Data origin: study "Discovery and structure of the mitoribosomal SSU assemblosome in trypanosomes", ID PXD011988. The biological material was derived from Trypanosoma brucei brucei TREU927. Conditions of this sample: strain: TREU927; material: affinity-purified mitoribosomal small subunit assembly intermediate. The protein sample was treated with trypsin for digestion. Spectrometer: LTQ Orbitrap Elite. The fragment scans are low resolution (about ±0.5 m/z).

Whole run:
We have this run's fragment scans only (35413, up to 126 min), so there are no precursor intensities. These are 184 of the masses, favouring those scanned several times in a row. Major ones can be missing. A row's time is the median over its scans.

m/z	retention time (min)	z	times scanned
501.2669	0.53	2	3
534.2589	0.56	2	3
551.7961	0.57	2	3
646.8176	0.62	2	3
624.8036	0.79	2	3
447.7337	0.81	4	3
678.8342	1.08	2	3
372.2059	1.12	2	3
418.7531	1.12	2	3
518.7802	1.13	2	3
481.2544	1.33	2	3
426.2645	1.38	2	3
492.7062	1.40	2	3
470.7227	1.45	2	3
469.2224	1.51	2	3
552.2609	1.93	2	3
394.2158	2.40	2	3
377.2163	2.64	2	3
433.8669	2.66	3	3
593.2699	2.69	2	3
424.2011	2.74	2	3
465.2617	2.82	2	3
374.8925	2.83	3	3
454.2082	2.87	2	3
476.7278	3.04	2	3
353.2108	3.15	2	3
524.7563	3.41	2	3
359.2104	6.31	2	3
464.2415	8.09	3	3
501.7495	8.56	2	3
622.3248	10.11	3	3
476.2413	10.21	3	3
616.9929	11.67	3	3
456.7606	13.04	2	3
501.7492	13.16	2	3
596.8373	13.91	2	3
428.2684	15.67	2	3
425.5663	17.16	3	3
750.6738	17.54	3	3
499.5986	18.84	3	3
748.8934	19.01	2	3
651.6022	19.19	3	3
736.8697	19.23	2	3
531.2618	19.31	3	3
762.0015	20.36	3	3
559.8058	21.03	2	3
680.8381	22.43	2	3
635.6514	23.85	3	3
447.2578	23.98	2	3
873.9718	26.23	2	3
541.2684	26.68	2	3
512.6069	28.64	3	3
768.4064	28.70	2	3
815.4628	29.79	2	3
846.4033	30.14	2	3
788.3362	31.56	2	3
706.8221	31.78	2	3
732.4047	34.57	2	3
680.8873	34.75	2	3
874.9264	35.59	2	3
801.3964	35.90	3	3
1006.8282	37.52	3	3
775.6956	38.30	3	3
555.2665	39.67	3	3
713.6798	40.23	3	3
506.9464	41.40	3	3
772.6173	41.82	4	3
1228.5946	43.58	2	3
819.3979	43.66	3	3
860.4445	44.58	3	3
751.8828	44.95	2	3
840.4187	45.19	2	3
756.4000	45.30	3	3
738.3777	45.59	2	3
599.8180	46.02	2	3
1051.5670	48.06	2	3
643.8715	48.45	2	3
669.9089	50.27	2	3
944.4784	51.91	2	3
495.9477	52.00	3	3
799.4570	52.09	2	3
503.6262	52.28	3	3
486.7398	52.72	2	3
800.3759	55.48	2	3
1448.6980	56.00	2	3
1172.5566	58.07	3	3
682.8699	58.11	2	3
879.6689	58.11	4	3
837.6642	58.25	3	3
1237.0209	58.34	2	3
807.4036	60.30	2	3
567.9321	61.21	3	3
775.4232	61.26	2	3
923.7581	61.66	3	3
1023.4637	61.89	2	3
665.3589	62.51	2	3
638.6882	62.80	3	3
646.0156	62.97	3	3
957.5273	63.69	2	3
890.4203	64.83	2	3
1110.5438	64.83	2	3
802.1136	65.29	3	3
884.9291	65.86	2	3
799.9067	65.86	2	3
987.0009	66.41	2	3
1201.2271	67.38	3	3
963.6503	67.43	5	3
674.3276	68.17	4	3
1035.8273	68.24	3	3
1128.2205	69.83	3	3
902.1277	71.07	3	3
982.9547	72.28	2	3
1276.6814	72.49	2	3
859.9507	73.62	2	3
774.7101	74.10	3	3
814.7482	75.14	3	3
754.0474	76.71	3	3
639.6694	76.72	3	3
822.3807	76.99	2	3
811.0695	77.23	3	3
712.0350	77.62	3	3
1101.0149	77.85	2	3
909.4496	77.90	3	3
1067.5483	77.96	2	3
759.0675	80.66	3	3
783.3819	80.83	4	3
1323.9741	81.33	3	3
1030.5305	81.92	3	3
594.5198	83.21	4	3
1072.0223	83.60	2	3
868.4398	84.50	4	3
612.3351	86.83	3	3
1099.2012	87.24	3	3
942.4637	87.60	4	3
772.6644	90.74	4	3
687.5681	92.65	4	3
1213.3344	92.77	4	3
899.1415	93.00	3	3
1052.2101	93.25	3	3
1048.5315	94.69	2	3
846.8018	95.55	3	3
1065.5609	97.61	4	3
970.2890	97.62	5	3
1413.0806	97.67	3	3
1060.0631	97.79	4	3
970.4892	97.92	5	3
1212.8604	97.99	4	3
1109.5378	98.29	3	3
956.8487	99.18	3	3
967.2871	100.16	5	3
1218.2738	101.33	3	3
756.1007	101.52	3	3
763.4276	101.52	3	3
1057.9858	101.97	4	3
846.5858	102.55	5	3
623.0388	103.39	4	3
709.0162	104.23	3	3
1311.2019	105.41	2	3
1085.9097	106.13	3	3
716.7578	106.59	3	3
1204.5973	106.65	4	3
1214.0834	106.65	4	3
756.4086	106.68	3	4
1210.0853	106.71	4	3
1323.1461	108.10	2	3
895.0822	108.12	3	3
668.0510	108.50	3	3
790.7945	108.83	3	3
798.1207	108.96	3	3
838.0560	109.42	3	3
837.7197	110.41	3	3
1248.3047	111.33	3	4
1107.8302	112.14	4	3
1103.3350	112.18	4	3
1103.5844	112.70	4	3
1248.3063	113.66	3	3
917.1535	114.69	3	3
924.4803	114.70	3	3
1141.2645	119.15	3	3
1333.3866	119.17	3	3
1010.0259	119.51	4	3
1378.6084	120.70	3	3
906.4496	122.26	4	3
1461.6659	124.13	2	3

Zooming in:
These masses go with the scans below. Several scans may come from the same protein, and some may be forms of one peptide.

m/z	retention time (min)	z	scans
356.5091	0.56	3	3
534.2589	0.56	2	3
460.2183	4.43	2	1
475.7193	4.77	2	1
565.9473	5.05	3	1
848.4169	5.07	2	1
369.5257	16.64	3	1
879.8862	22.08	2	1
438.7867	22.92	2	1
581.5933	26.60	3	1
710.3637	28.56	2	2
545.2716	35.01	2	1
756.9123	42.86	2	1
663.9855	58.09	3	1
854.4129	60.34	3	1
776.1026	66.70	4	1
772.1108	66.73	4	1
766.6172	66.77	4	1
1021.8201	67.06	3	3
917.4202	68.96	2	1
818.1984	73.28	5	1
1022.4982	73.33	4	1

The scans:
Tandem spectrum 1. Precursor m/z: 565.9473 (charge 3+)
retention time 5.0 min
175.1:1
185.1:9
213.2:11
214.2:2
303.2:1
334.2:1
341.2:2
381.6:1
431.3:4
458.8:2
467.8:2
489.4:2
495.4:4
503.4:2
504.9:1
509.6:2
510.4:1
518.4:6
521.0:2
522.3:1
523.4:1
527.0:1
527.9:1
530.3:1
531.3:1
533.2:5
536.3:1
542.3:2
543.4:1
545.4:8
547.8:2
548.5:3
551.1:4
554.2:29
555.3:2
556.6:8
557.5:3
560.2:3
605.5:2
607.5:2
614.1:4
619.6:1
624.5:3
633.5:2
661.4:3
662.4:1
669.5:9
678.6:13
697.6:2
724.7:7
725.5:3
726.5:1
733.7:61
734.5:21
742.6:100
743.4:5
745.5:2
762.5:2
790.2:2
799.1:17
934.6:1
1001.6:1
Explained peaks: y3 = 431.3 | y5 = 661.4 | y6 = 762.5 | y9 2+ = 545.4 | y10 2+ = 614.1 | y11 2+ = 678.6 | y12 2+ = 742.6 | y12 3+ = 495.4 | y13 2+ = 799.1 | y13 3+ = 533.2 | b2 = 213.2 | b9 2+ = 518.4 | b11 2+ = 633.5 | y11-H2O 2+ = 669.5 | b11-H2O 2+ = 624.5 | a2 = 185.1 | y12-H2O 2+ or y12-NH3 2+ = 733.7 | y5 isotope = 662.4
Proposed sequence: VLQEHPTETTEQQR
Confidence in the match: 0.99
Other candidates: none in contention
Protein: Kinteoplast poly(A) polymerase complex 1 subunit (Tb11.01.7510, Q381K1)

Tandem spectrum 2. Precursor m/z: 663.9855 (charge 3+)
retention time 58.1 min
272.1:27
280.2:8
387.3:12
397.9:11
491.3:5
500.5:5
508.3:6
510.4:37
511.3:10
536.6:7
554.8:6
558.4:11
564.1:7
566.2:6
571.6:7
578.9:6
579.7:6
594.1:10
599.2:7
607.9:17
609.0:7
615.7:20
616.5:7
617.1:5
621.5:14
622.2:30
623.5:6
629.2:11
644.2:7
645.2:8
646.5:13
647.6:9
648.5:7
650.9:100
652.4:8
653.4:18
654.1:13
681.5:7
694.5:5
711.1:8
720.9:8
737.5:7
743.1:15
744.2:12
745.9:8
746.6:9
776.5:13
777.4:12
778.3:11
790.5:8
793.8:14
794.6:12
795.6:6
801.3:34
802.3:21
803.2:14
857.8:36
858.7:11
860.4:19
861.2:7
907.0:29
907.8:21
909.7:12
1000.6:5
Explained peaks: y2 = 272.1 | y3 = 387.3 | y5 = 629.2 | y6 = 776.5 | b8 = 1000.6 | b9 2+ = 558.4 | b10 2+ = 607.9 | b11 2+ = 681.5 | b12 2+ = 745.9 | b14 2+ = 860.4
Proposed sequence: RYFETTMADVFELDPR
Confidence in the match: 0.70
Other candidates: none in contention
Protein: Kinteoplast poly(A) polymerase complex 1 subunit (Tb11.01.7510, Q381K1), if the peptide is right

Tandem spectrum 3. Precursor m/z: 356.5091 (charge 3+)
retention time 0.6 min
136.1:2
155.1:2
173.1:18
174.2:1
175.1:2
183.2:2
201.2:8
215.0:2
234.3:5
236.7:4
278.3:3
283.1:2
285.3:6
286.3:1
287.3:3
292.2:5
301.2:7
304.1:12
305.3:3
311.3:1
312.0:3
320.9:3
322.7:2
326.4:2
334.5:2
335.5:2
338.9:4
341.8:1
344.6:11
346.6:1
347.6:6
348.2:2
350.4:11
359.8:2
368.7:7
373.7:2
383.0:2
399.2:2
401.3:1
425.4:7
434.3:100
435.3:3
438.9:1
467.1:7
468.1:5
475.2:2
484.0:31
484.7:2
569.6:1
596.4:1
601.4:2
Explained peaks: y1 = 175.1 | y2 = 304.1 | y3 = 467.1 | y6 2+ = 434.3 | y7 2+ = 484.0 | b2 = 201.2 | b4 2+ = 236.7 | b5 = 601.4 | b5 2+ = 301.2 | a2 = 173.1 | parent-H2O 3+ = 350.4 | immonium Y = 136.1
Proposed sequence: TVRDEYER
Confidence in the match: 0.99
Other candidates: none in contention
Protein: Kinteoplast poly(A) polymerase complex 1 subunit (Tb11.01.7510, Q381K1)

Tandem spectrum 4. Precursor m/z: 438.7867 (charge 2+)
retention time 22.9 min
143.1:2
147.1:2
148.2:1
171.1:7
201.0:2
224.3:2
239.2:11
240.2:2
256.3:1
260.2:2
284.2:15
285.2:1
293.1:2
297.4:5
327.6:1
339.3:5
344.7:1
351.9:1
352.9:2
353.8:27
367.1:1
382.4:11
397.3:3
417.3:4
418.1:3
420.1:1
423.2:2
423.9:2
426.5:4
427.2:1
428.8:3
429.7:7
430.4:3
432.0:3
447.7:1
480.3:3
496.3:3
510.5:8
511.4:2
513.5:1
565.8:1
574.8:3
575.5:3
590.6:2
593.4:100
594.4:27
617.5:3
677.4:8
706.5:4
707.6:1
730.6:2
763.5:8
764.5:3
Explained peaks: y1 = 147.1 | y3 = 397.3 | y4 = 496.3 | y5 = 593.4 | y5 2+ = 297.4 | y6 = 706.5 | y6 2+ = 353.8 | y7 = 763.5 | y7 2+ = 382.4 | b2 = 171.1 | b3 = 284.2 | b5 = 480.3 | b6 = 617.5 | b7 = 730.6 | y5 isotope = 594.4 | y6 isotope = 707.6 | y7 isotope = 764.5
Proposed sequence: LGLPVHLK
Confidence in the match: 0.99
Other candidates: none in contention
Protein: Kinteoplast poly(A) polymerase complex 1 subunit (Tb11.01.7510, Q381K1)

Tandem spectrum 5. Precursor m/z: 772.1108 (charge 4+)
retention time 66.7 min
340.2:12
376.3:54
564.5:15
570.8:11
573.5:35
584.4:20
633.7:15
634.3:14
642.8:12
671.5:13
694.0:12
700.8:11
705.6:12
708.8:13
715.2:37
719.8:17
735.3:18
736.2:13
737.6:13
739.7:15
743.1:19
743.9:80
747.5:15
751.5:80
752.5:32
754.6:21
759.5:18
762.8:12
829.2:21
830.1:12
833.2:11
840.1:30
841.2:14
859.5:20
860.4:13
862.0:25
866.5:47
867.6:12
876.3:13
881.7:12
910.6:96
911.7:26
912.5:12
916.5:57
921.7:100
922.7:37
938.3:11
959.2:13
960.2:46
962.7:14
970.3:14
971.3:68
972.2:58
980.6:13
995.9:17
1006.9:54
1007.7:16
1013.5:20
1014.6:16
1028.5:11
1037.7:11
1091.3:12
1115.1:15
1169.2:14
Explained peaks: y6 = 751.5 | y6 2+ = 376.3 | y7 = 866.5 | y8 = 1013.5 | y15 2+ = 840.1 | y16 2+ = 921.7 | y17 2+ = 971.3 | y18 2+ = 1006.9 | y18 3+ = 671.5 | y24 3+ = 862.0 | y25 3+ = 916.5 | b3 = 340.2 | b8 = 859.5 | b19 2+ = 980.6 | y6 isotope = 752.5 | b8 isotope = 860.4 | y7 isotope = 867.6 | y8 isotope = 1014.6
Proposed sequence: NPQYSLGVSQAVYDAADASLFDPENVHR with a sodium ion in place of a proton (+21.982 Da); the site is not settled
Confidence in the match: 0.90
Other candidates: none in contention
Protein: Kinteoplast poly(A) polymerase complex 1 subunit (Tb11.01.7510, Q381K1)

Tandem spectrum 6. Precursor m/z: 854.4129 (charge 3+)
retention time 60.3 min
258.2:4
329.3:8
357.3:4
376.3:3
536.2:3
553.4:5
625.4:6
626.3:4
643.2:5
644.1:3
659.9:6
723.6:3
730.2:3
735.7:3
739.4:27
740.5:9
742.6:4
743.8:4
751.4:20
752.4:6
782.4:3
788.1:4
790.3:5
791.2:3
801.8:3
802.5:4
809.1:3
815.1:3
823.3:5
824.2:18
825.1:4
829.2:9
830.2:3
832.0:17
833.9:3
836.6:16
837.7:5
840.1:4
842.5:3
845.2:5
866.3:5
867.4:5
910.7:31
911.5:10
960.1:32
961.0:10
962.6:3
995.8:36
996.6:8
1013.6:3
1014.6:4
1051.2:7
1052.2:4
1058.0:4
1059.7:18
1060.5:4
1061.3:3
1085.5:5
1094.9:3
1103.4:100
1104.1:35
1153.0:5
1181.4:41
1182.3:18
Relative to scan 5, the neutral mass is about 524.20 Da lighter. The peaks in common include scan 5's y6, y7 and y8.
Explained peaks: y6 = 751.4 | y7 = 866.3 | y8 = 1013.6 | y15 2+ = 829.2 | y16 2+ = 910.7 | y17 2+ = 960.1 | y18 2+ = 995.8 | y19 2+ = 1059.7 | y20 2+ = 1103.4 | y22 2+ = 1181.4 | b3 = 258.2 | b4 = 357.3 | b8 = 742.6 | b7-H2O = 625.4 | a4 = 329.3 | y6 isotope = 752.4
Proposed sequence: SLGVSQAVYDAADASLFDPENVHR
Confidence in the match: 0.99
Other candidates: none in contention
Protein: Kinteoplast poly(A) polymerase complex 1 subunit (Tb11.01.7510, Q381K1)

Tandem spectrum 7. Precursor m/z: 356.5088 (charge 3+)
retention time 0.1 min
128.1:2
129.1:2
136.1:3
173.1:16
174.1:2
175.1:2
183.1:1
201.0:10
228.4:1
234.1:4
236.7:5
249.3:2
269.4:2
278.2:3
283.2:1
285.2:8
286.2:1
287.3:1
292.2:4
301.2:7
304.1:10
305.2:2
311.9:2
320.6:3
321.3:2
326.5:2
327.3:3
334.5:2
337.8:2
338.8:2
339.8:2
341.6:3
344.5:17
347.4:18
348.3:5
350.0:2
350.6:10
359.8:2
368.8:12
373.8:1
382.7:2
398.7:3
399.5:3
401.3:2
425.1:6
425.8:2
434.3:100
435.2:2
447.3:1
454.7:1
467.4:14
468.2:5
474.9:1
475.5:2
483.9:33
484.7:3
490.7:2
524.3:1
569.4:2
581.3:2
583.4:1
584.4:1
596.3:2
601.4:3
The same precursor as scan 3. Recurring here: scan 3's b4 2+, b5, b5 2+, y1, y2, y3, y6 2+ and y7 2+.
Explained peaks: y1 = 175.1 | y2 = 304.1 | y3 = 467.4 | y6 2+ = 434.3 | y7 2+ = 483.9 | b2 = 201.0 | b4 2+ = 236.7 | b5 = 601.4 | b5 2+ = 301.2 | b6 2+ = 382.7 | y5-H2O 2+ = 347.4 | a2 = 173.1 | parent-H2O 3+ = 350.6 | immonium Y = 136.1 | y3 isotope = 468.2
Proposed sequence: TVRDEYER
Confidence in the match: 0.99
Other candidates: none in contention
Protein: Kinteoplast poly(A) polymerase complex 1 subunit (Tb11.01.7510, Q381K1)

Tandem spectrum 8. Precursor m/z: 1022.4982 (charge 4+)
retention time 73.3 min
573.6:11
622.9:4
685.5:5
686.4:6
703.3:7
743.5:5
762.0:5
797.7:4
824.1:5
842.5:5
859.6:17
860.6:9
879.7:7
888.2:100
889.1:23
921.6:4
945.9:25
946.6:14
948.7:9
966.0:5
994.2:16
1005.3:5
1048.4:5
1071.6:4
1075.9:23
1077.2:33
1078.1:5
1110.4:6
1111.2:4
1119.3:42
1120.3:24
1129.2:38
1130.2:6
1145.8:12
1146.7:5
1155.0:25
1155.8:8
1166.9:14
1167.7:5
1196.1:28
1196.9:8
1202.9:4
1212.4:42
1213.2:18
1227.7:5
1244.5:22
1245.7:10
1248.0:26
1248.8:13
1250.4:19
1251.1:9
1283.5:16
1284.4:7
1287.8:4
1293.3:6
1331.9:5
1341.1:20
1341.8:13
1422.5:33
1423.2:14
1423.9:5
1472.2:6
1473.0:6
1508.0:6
Against scan 5, the neutral mass is about 1001.55 Da heavier. Shared peaks include that scan's b8. Moved by the same mass, divided by the ion's charge: scan 5's y15 2+ to 1341.1 (y24 2+ here), y16 2+ to 1422.5 (y25 2+ here), y25 3+ to 1250.4 (y34 3+ here).
Explained peaks: y15 2+ = 888.2 | y16 2+ = 945.9 | y18 2+ = 1075.9 | y19 2+ = 1119.3 | y20 2+ = 1155.0 | y21 2+ = 1212.4 | y22 2+ = 1248.0 | y23 2+ = 1283.5 | y24 2+ = 1341.1 | y25 2+ = 1422.5 | y25 3+ = 948.7 | y29 3+ = 1077.2 | y31 3+ = 1129.2 | y32 3+ = 1166.9 | y34 3+ = 1250.4 | b6 = 703.3 | b8 = 859.6 | b9 = 946.6 | b6-H2O = 685.5 | b8-NH3 = 842.5 | b12-NH3 = 1227.7 | b11 or y20-H2O 2+ = 1145.8 | b8 isotope = 860.6
Proposed sequence: NPQYSLGVSQAVYDAADASLFDPENVHRLENAMTHVK
Confidence in the match: 0.99
Other candidates: none in contention
Protein: Kinteoplast poly(A) polymerase complex 1 subunit (Tb11.01.7510, Q381K1)

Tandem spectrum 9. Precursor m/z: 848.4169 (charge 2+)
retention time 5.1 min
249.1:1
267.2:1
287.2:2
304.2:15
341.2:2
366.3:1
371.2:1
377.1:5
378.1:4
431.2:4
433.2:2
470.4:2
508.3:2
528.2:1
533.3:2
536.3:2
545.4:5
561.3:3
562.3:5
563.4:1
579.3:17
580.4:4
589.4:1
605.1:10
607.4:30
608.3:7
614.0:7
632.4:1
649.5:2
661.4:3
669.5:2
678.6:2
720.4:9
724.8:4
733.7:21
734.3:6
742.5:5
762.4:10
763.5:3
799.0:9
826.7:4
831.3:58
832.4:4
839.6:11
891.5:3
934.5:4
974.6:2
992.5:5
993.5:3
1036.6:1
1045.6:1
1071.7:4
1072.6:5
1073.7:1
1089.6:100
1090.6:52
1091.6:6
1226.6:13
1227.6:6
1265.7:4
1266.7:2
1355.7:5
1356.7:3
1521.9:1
Same neutral mass as scan 1, in a different charge state and at about the same time. Shared peaks include scan 1's y3, y5, y6, y9 2+, y10 2+, y11 2+, y12 2+ and y13 2+.
Explained peaks: y3 = 431.2 | y5 = 661.4 | y6 = 762.4 | y7 = 891.5 | y8 = 992.5 | y9 = 1089.6 | y9 2+ = 545.4 | y10 = 1226.6 | y10 2+ = 614.0 | y11 = 1355.7 | y11 2+ = 678.6 | y12 2+ = 742.5 | y13 2+ = 799.0 | b3 = 341.2 | b4 = 470.4 | b5 = 607.4 | b8 = 934.5 | b11 = 1265.7 | y9-H2O = 1071.7 | y9-NH3 = 1072.6 | y9-H2O 2+ = 536.3 | y10-H2O 2+ = 605.1 | b5-H2O = 589.4 | a5 = 579.3 | parent-H2O 2+ = 839.6 | b5 isotope = 608.3 | y6 isotope = 763.5 | y8 isotope = 993.5 | y9-NH3 isotope = 1073.7 | y9 isotope = 1090.6 | y10 isotope = 1227.6 | b11 isotope = 1266.7 | y11 isotope = 1356.7
Proposed sequence: VLQEHPTETTEQQR
Confidence in the match: 0.99
Other candidates: none in contention
Protein: Kinteoplast poly(A) polymerase complex 1 subunit (Tb11.01.7510, Q381K1)

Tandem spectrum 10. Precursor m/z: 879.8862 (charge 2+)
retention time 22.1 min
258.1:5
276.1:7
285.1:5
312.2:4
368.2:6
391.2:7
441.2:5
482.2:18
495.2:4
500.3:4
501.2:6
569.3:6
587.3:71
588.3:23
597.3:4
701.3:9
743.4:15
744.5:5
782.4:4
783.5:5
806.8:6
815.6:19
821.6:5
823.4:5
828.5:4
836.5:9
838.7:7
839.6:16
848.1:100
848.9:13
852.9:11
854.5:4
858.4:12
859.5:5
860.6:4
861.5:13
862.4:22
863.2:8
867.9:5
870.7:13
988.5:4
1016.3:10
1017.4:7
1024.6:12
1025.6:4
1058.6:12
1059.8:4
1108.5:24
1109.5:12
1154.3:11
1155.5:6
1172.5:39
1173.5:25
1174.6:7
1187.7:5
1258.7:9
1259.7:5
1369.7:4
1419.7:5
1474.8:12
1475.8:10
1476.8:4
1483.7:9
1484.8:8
Explained peaks: y2 = 276.1 | y3 = 391.2 | y5 = 587.3 | y7 = 743.4 | y9 = 1058.6 | y10 = 1187.7 | y11 = 1258.7 | y13 = 1474.8 | b2 = 285.1 | b4 = 501.2 | b6 = 701.3 | b8 = 1016.3 | b10 = 1172.5 | b13 = 1483.7 | b14 2+ = 806.8 | y2-H2O = 258.1 | y5-H2O = 569.3 | y8-H2O = 854.5 | b3-H2O = 368.2 | a8 = 988.5 | parent-H2O 2+ = 870.7 | y5 isotope = 588.3 | y7 isotope = 744.5 | b8 isotope = 1017.4 | b10 isotope = 1173.5 | y11 isotope = 1259.7 | y13 isotope = 1475.8 | b13 isotope = 1484.8
Proposed sequence: HM(ox)TDAEWEGVPVDEK
Confidence in the match: 0.99
Other candidates: none in contention
Protein: Kinteoplast poly(A) polymerase complex 1 subunit (Tb11.01.7510, Q381K1)

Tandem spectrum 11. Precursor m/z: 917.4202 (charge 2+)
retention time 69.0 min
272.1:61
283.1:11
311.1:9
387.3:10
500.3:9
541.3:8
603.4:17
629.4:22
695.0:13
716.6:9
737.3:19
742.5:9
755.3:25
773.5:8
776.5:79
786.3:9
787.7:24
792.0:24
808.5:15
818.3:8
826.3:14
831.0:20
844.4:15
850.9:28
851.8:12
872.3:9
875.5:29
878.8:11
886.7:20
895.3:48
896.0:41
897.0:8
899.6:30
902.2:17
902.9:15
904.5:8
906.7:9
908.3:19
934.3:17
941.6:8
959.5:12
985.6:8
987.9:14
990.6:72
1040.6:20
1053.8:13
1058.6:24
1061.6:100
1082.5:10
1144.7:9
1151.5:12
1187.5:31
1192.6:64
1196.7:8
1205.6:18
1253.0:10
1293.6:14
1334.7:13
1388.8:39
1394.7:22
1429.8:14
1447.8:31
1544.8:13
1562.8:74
Explained peaks: y2 = 272.1 | y3 = 387.3 | y4 = 500.3 | y5 = 629.4 | y6 = 776.5 | y7 = 875.5 | y8 = 990.6 | y9 = 1061.6 | y10 = 1192.6 | y11 = 1293.6 | y12 = 1394.7 | b2 = 311.1 | b4 = 541.3 | b6 = 773.5 | b7 = 844.4 | b8 = 959.5 | b9 = 1058.6 | b10 = 1205.6 | b11 = 1334.7 | b12 = 1447.8 | b13 = 1562.8 | b6-H2O = 755.3 | b7-H2O = 826.3 | b8-H2O = 941.6 | b9-H2O = 1040.6 | b10-H2O = 1187.5 | b12-H2O = 1429.8 | b13-H2O = 1544.8 | a2 = 283.1 | parent-H2O 2+ = 908.3
Proposed sequence: YFETTMADVFELDPR
Confidence in the match: 0.99
Other candidates: none in contention
Protein: Kinteoplast poly(A) polymerase complex 1 subunit (Tb11.01.7510, Q381K1)

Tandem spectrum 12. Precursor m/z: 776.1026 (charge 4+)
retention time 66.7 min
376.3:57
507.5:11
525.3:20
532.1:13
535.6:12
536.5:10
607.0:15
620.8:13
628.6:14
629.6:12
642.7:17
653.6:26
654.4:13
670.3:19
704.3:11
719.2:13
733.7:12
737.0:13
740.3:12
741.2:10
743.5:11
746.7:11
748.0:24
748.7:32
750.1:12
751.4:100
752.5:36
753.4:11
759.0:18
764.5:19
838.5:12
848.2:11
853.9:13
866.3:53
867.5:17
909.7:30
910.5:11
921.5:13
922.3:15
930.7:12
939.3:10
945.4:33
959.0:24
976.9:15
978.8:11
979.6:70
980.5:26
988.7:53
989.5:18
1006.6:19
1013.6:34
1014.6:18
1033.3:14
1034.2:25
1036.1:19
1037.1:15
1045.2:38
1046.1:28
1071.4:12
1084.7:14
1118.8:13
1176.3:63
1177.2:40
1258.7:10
Against scan 5, this peptide measures about 15.97 Da heavier. Recurring here: that scan's y6, y6 2+, y7 and y8. Moved by the same mass, divided by the ion's charge: that scan's b19 2+ to 988.7, y15 2+ to 848.2.
Explained peaks: y4 = 525.3 | y6 = 751.4 | y6 2+ = 376.3 | y7 = 866.3 | y8 = 1013.6 | y15 2+ = 848.2 | y20 3+ = 748.7 | b17 2+ = 909.7 | b18 2+ = 945.4 | b19 2+ = 988.7 | b20 2+ = 1045.2 | b21 2+ = 1118.8 | b22 2+ = 1176.3 | b20-H2O 2+ = 1036.1 | y6 isotope = 752.5 | y7 isotope = 867.5
Proposed sequence: NPQYSLGVSQAVYDAADASLFDPENVHR + a calcium ion in place of two protons (+37.947 Da) (site open)
Confidence in the match: 0.90
Other candidates: none in contention
Protein: Kinteoplast poly(A) polymerase complex 1 subunit (Tb11.01.7510, Q381K1)

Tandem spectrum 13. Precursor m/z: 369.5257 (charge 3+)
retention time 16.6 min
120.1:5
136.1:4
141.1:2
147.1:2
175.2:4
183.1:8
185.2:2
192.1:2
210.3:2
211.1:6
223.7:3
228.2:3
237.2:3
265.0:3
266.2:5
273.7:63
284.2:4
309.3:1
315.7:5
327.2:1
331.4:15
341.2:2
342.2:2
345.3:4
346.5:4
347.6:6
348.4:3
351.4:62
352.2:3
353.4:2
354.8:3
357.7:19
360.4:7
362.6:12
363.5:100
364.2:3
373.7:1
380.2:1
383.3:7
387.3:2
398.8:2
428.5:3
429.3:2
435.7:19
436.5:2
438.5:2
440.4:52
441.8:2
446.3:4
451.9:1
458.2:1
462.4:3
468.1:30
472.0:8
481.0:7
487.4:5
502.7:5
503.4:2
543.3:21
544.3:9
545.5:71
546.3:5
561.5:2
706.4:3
Explained peaks: y1 = 147.1 | y2 = 284.2 | y3 = 383.3 | y4 2+ = 273.7 | y5 2+ = 331.4 | y7 2+ = 440.4 | b2 = 228.2 | b4 = 446.3 | b6 2+ = 362.6 | y2-H2O = 266.2 | y6-H2O 2+ = 357.7 | b2-NH3 = 211.1 | b5-H2O = 543.3 | b8-H2O 2+ = 472.0 | parent-H2O 3+ = 363.5 | immonium F = 120.1 | immonium Y = 136.1 | b5-H2O isotope = 544.3
Proposed sequence: QVFADYVHK
Confidence in the match: 0.99
Other candidates: none in contention
Protein: Kinteoplast poly(A) polymerase complex 1 subunit (Tb11.01.7510, Q381K1)

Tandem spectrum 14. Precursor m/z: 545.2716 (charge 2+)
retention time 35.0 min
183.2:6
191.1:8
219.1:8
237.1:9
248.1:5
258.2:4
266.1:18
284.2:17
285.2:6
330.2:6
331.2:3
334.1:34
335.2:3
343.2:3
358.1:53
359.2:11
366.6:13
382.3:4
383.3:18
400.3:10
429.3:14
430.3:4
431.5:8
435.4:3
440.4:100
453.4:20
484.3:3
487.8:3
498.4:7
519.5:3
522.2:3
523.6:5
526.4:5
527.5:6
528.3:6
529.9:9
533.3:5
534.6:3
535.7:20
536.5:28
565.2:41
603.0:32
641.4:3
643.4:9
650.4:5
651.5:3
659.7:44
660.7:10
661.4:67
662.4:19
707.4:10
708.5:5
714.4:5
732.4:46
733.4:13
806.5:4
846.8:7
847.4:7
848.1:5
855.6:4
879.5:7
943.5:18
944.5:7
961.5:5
Against scan 13, this peptide measures about 17.03 Da lighter. Shared peaks include that scan's y2, y3 and y7 2+. Moved by the same mass: that scan's b4 to 429.3.
Explained peaks: y2 = 284.2 | y3 = 383.3 | y5 = 661.4 | y6 = 732.4 | y6 2+ = 366.6 | y7 = 879.5 | y7 2+ = 440.4 | b3 = 358.1 | b4 = 429.3 | b6 = 707.4 | b7 = 806.5 | b8 = 943.5 | y2-H2O = 266.1 | y4-H2O = 528.3 | y5-H2O = 643.4 | y6-H2O = 714.4 | y8-NH3 = 961.5 | a2 = 183.2 | a3 = 330.2 | parent-H2O 2+ = 536.5 | b3 isotope = 359.2 | b4 isotope = 430.3 | y5 isotope = 662.4 | b6 isotope = 708.5 | y6 isotope = 733.4 | b8 isotope = 944.5
Proposed sequence: (pyro)-QVFADYVHK
Confidence in the match: 0.99
Other candidates: none in contention
Protein: Kinteoplast poly(A) polymerase complex 1 subunit (Tb11.01.7510, Q381K1)

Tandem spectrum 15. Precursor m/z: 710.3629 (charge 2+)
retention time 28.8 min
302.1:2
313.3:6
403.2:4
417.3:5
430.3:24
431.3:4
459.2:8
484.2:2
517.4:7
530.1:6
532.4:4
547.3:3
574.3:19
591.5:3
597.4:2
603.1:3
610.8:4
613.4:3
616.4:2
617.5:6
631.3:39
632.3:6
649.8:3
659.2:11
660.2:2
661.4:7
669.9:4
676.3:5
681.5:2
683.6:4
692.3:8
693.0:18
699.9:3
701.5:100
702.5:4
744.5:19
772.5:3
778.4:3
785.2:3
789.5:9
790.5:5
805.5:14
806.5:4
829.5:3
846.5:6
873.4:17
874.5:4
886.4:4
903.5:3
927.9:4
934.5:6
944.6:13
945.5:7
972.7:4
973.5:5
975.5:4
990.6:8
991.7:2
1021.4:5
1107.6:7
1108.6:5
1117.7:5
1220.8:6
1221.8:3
Explained peaks: y4 = 430.3 | y5 = 517.4 | y6 = 574.3 | y7 = 631.3 | y8 = 744.5 | y9 = 873.4 | y10 = 944.6 | y11 = 1107.6 | y12 = 1220.8 | b3 = 313.3 | b5 = 547.3 | b7 = 789.5 | b8 = 846.5 | b9 = 903.5 | b10 = 990.6 | y7-H2O = 613.4 | b4-NH3 = 459.2 | b6-NH3 = 659.2 | b7-NH3 = 772.5 | b8-NH3 = 829.5 | b9-NH3 = 886.4 | b10-NH3 = 973.5 | parent-H2O 2+ = 701.5 | y4 isotope = 431.3 | y7 isotope = 632.3 | b6-NH3 isotope = 660.2 | b7 isotope = 790.5 | y9 isotope = 874.5 | y10 isotope = 945.5 | b10 isotope = 991.7 | y11 isotope = 1108.6 | y12 isotope = 1221.8
Proposed sequence: QALYAELGGSPSAR
Confidence in the match: 0.99
Other candidates: none in contention
Protein: Kinteoplast poly(A) polymerase complex 1 subunit (Tb11.01.7510, Q381K1)

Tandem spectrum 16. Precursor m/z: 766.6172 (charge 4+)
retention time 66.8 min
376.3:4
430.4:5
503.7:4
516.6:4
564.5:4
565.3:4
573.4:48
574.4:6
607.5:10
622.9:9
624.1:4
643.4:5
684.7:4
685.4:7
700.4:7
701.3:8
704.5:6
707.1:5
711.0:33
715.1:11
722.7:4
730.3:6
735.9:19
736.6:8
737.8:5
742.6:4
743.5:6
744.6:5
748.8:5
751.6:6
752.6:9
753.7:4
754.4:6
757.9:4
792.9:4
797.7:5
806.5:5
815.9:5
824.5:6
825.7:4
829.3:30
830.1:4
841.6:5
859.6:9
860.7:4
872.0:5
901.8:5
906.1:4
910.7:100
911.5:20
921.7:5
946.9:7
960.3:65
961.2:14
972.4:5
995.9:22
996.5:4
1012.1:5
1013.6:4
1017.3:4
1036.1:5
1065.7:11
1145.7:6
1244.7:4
Compared with scan 5, this peptide measures about 21.97 Da lighter. Shared peaks include scan 5's b8, y6 and y8. Shifted by that mass, divided by the ion's charge: that scan's y15 2+ to 829.3, y16 2+ to 910.7, y17 2+ to 960.3, y18 2+ to 995.9.
Explained peaks: y6 = 751.6 | y8 = 1013.6 | y15 2+ = 829.3 | y16 2+ = 910.7 | y17 2+ = 960.3 | y18 2+ = 995.9 | b8 = 859.6 | b11 = 1145.7 | b12 = 1244.7 | b12 2+ = 622.9 | b15 2+ = 797.7 | b7-H2O = 742.6 | b7-NH3 = 743.5 | b8-H2O = 841.6 | b5-NH3 or b11 2+ = 573.4 | y10 2+ or y16 3+ = 607.5 | y20 3+ or y13 2+ = 735.9 | b8 isotope = 860.7
Proposed sequence: NPQYSLGVSQAVYDAADASLFDPENVHR
Confidence in the match: 0.90
Other candidates: none in contention
Protein: Kinteoplast poly(A) polymerase complex 1 subunit (Tb11.01.7510, Q381K1)

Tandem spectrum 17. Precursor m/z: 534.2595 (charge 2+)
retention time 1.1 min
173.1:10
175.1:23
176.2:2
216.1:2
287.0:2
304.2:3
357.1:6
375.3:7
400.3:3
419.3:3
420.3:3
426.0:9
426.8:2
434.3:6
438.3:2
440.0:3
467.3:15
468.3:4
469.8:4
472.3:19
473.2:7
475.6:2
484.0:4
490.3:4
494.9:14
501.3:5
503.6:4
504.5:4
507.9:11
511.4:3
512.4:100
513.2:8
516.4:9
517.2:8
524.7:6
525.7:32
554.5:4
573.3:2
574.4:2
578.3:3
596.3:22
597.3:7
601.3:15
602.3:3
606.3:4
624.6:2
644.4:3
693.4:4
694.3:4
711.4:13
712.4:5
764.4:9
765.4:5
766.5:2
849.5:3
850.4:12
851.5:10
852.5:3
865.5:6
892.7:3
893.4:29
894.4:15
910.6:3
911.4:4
Same neutral mass as scan 7, at another charge. The peaks in common include scan 7's b5, y1, y2, y3 and y6 2+.
Explained peaks: y1 = 175.1 | y2 = 304.2 | y3 = 467.3 | y4 = 596.3 | y5 = 711.4 | y6 2+ = 434.3 | b4 = 472.3 | b5 = 601.3 | b6 = 764.4 | b7 = 893.4 | y4-H2O = 578.3 | y5-H2O = 693.4 | y6-H2O = 849.5 | y6-NH3 = 850.4 | a2 = 173.1 | a5 = 573.3 | a7 = 865.5 | parent-H2O 2+ = 525.7 | y3 isotope = 468.3 | b4 isotope = 473.2 | y4 isotope = 597.3 | b5 isotope = 602.3 | y5 isotope = 712.4 | b6 isotope = 765.4 | b7 isotope = 894.4
Proposed sequence: TVRDEYER
Confidence in the match: 0.99
Other candidates: none in contention
Protein: Kinteoplast poly(A) polymerase complex 1 subunit (Tb11.01.7510, Q381K1)

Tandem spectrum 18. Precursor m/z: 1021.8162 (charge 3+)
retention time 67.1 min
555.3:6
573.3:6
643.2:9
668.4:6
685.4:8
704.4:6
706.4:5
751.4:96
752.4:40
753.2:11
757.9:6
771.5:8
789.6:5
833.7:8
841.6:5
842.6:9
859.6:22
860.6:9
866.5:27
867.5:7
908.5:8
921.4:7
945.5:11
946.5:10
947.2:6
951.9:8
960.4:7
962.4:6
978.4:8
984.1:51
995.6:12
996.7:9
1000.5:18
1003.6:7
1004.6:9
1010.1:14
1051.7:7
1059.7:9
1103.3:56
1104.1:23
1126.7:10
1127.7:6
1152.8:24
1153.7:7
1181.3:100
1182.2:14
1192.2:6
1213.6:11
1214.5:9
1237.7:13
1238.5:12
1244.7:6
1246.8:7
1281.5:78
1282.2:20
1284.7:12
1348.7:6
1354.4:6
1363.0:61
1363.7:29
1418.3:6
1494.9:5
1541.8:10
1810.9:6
The same neutral mass as scan 16, in a different charge state and at about the same time. The peaks in common include that scan's b8, b12 and y6.
Explained peaks: y6 = 751.4 | y7 = 866.5 | y9 = 1126.7 | y10 = 1213.6 | y11 = 1284.7 | y11 2+ = 643.2 | y14 = 1541.8 | y14 2+ = 771.5 | y19 2+ = 1059.7 | y20 2+ = 1103.3 | y21 2+ = 1152.8 | y22 2+ = 1181.3 | y23 2+ = 1237.7 | y24 2+ = 1281.5 | y25 2+ = 1363.0 | y27 3+ = 984.1 | b8 = 859.6 | b12 = 1244.7 | b13 2+ = 704.4 | b6-H2O = 685.4 | b8-H2O = 841.6 | y18 2+ or y8-H2O = 995.6 | y6 isotope = 752.4 | b8 isotope = 860.6 | y7 isotope = 867.5 | y10 isotope = 1214.5
Proposed sequence: NPQYSLGVSQAVYDAADASLFDPENVHR
Confidence in the match: 0.99
Other candidates: none in contention
Protein: Kinteoplast poly(A) polymerase complex 1 subunit (Tb11.01.7510, Q381K1)

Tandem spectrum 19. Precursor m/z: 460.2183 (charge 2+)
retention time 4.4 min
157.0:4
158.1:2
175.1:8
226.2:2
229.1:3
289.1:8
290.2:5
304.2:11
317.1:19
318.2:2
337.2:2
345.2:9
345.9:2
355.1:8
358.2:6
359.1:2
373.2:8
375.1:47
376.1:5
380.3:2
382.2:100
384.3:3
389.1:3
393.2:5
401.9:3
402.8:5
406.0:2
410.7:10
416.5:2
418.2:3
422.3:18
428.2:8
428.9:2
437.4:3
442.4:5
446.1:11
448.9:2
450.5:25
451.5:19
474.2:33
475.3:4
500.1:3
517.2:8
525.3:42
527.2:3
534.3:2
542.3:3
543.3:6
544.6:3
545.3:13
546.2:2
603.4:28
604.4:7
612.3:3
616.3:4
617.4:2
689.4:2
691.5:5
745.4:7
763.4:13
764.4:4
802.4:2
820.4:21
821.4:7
Explained peaks: y1 = 175.1 | y2 = 304.2 | y3 = 375.1 | y4 = 474.2 | y5 = 603.4 | y6 = 763.4 | y6 2+ = 382.2 | y7 = 820.4 | y7 2+ = 410.7 | b2 = 157.0 | b3 = 317.1 | b4 = 446.1 | b5 = 545.3 | b6 = 616.3 | y3-NH3 = 358.2 | y6-H2O 2+ = 373.2 | y7-H2O = 802.4 | b4-H2O = 428.2 | b5-H2O = 527.2 | a3 = 289.1 | a4 = 418.2 | y3 isotope = 376.1 | y4 isotope = 475.3 | b5 isotope = 546.2 | y5 isotope = 604.4 | b6 isotope = 617.4 | y6 isotope = 764.4 | y7 isotope = 821.4
Proposed sequence: VGC(cam)EVAER
Confidence in the match: 0.99
Other candidates: none in contention
Protein: Kinteoplast poly(A) polymerase complex 1 subunit (Tb11.01.7510, Q381K1)

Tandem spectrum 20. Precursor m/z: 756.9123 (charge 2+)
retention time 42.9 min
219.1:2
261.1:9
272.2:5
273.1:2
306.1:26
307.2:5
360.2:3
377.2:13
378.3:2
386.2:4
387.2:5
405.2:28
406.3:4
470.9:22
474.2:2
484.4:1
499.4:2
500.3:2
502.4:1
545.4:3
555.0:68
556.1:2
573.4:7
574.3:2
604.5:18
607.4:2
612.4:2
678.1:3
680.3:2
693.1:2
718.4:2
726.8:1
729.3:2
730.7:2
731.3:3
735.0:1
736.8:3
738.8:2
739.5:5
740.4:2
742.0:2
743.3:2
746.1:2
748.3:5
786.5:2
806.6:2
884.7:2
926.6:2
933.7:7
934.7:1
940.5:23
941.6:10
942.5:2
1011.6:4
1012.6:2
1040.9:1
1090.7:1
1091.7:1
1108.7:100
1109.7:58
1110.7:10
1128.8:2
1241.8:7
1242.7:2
Explained peaks: y2 = 272.2 | y3 = 386.2 | y4 = 499.4 | y5 = 612.4 | y9 = 940.5 | y9 2+ = 470.9 | y10 = 1011.6 | y11 = 1108.7 | y11 2+ = 555.0 | y12 2+ = 604.5 | y13 2+ = 678.1 | b3 = 306.1 | b4 = 405.2 | b6 = 573.4 | b13 = 1241.8 | b4-H2O = 387.2 | a4 = 377.2 | a6 = 545.4 | b4 isotope = 406.3 | b6 isotope = 574.3 | y9 isotope = 941.6 | y10 isotope = 1012.6 | y11 isotope = 1109.7 | b13 isotope = 1242.7
Proposed sequence: SAFVPAPGSSLLNPR
Confidence in the match: 0.99
Other candidates: none in contention
Protein: Kinteoplast poly(A) polymerase complex 1 subunit (Tb11.01.7510, Q381K1)

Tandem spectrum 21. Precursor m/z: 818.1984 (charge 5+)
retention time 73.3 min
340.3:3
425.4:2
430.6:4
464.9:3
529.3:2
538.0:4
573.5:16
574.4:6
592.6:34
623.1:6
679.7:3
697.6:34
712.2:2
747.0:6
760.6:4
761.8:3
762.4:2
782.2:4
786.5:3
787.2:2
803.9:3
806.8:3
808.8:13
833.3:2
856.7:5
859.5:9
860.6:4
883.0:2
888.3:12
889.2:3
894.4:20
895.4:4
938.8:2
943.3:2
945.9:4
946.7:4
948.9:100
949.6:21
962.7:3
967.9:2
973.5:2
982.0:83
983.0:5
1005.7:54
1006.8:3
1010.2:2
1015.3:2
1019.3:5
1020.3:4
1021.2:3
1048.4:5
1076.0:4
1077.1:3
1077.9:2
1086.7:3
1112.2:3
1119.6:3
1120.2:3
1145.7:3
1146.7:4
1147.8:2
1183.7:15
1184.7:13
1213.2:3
The same neutral mass as scan 8, at another charge and at about the same time. Shared peaks include that scan's b8, b9, y15 2+ and y25 3+.
Explained peaks: y15 2+ = 888.3 | y21 3+ = 808.8 | y24 3+ = 894.4 | y25 3+ = 948.9 | b3 = 340.3 | b7 = 760.6 | b8 = 859.5 | b9 = 946.7 | b11 = 1145.7 | b5-NH3 or b11 2+ = 573.5 | b8 isotope = 860.6
Proposed sequence: NPQYSLGVSQAVYDAADASLFDPENVHRLENAMTHVK
Confidence in the match: 0.90
Other candidates: none in contention
Protein: Kinteoplast poly(A) polymerase complex 1 subunit (Tb11.01.7510, Q381K1)

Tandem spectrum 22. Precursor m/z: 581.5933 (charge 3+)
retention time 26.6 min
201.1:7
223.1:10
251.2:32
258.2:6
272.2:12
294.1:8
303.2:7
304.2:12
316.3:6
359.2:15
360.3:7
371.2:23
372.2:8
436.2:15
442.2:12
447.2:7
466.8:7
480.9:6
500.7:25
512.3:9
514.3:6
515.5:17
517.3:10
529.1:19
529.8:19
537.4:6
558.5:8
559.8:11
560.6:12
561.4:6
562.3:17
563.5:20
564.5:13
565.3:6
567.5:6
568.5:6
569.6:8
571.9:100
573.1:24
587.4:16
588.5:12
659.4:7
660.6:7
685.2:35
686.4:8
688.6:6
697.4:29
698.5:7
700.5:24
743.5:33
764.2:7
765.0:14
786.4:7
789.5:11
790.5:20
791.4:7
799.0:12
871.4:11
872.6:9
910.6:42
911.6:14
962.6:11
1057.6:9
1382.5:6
Relative to scan 10, the neutral mass is about 16.00 Da lighter. Shared peaks include that scan's y5 and y7. Shifted by that mass, divided by the ion's charge: that scan's b6 to 685.2, b14 2+ to 799.0.
Explained peaks: y5 = 587.4 | y5 2+ = 294.1 | y7 = 743.5 | b6 = 685.2 | b7 = 871.4 | b7 2+ = 436.2 | b8 2+ = 500.7 | b9 = 1057.6 | b9 2+ = 529.1 | b14 2+ = 799.0 | y2-H2O = 258.2 | b2-H2O = 251.2
Proposed sequence: HMTDAEWEGVPVDEK
Confidence in the match: 0.90
Other candidates: none in contention
Protein: Kinteoplast poly(A) polymerase complex 1 subunit (Tb11.01.7510, Q381K1)

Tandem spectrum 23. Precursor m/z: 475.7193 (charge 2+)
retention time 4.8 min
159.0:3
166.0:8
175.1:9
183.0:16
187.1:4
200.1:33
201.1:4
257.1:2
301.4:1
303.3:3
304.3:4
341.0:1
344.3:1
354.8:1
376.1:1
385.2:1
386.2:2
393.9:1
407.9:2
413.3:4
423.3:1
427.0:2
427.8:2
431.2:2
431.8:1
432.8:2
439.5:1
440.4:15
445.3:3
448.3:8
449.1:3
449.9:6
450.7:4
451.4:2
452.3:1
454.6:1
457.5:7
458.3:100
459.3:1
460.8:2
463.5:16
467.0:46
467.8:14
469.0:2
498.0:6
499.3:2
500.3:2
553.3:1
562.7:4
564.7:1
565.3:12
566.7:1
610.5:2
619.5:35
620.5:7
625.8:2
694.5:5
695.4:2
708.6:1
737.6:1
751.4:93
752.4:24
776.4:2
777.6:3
Explained peaks: y1 = 175.1 | y2 = 304.3 | y4 = 565.3 | y5 = 694.5 | y6 = 751.4 | y7 2+ = 440.4 | b2 = 200.1 | b3 = 257.1 | b2-NH3 = 183.0 | parent-H2O 2+ = 467.0 | y5 isotope = 695.4 | y6 isotope = 752.4
Proposed sequence: AQGENFER
Confidence in the match: 0.99
Other candidates: none in contention
Protein: Kinteoplast poly(A) polymerase complex 1 subunit (Tb11.01.7510, Q381K1)

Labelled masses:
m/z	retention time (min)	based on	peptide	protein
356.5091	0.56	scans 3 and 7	TVRDEYER	Kinteoplast poly(A) polymerase complex 1 subunit (Q381K1)
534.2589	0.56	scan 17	TVRDEYER	Kinteoplast poly(A) polymerase complex 1 subunit (Q381K1)
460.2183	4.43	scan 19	VGC(cam)EVAER	Kinteoplast poly(A) polymerase complex 1 subunit (Q381K1)
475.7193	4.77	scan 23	AQGENFER	Kinteoplast poly(A) polymerase complex 1 subunit (Q381K1)
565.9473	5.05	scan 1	VLQEHPTETTEQQR	Kinteoplast poly(A) polymerase complex 1 subunit (Q381K1)
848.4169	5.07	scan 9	VLQEHPTETTEQQR	Kinteoplast poly(A) polymerase complex 1 subunit (Q381K1)
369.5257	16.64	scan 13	QVFADYVHK	Kinteoplast poly(A) polymerase complex 1 subunit (Q381K1)
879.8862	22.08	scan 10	HM(ox)TDAEWEGVPVDEK	Kinteoplast poly(A) polymerase complex 1 subunit (Q381K1)
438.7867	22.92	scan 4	LGLPVHLK	Kinteoplast poly(A) polymerase complex 1 subunit (Q381K1)
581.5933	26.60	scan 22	HMTDAEWEGVPVDEK	Kinteoplast poly(A) polymerase complex 1 subunit (Q381K1)
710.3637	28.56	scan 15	QALYAELGGSPSAR	Kinteoplast poly(A) polymerase complex 1 subunit (Q381K1)
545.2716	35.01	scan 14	(pyro)-QVFADYVHK	Kinteoplast poly(A) polymerase complex 1 subunit (Q381K1)
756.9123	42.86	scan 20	SAFVPAPGSSLLNPR	Kinteoplast poly(A) polymerase complex 1 subunit (Q381K1)
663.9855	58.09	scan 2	RYFETTMADVFELDPR (uncertain)	Kinteoplast poly(A) polymerase complex 1 subunit (Q381K1), if the peptide is right
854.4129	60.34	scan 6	SLGVSQAVYDAADASLFDPENVHR	Kinteoplast poly(A) polymerase complex 1 subunit (Q381K1)
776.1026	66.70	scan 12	NPQYSLGVSQAVYDAADASLFDPENVHR + a calcium ion in place of two protons (+37.947 Da) (site open)	Kinteoplast poly(A) polymerase complex 1 subunit (Q381K1)
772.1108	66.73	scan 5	NPQYSLGVSQAVYDAADASLFDPENVHR with a sodium ion in place of a proton (+21.982 Da); the site is not settled	Kinteoplast poly(A) polymerase complex 1 subunit (Q381K1)
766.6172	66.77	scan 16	NPQYSLGVSQAVYDAADASLFDPENVHR	Kinteoplast poly(A) polymerase complex 1 subunit (Q381K1)
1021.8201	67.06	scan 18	NPQYSLGVSQAVYDAADASLFDPENVHR	Kinteoplast poly(A) polymerase complex 1 subunit (Q381K1)
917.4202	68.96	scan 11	YFETTMADVFELDPR	Kinteoplast poly(A) polymerase complex 1 subunit (Q381K1)
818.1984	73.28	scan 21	NPQYSLGVSQAVYDAADASLFDPENVHRLENAMTHVK	Kinteoplast poly(A) polymerase complex 1 subunit (Q381K1)
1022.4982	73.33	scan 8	NPQYSLGVSQAVYDAADASLFDPENVHRLENAMTHVK	Kinteoplast poly(A) polymerase complex 1 subunit (Q381K1)

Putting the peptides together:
- Scans 1, 3, 4, 5, 6, 7, 8, 9, 10, 11, 12, 13, 14, 15, 16, 17, 18, 19, 20, 21, 22 and 23: 13 peptides of Kinteoplast poly(A) polymerase complex 1 subunit (Tb11.01.7510, Q381K1). These scans cover residues 11-25, 40-61, 77-84, 87-101, 111-124, 127-141, 143-150 and 153-206 of its 754 residues. Scan 2 may belong here too.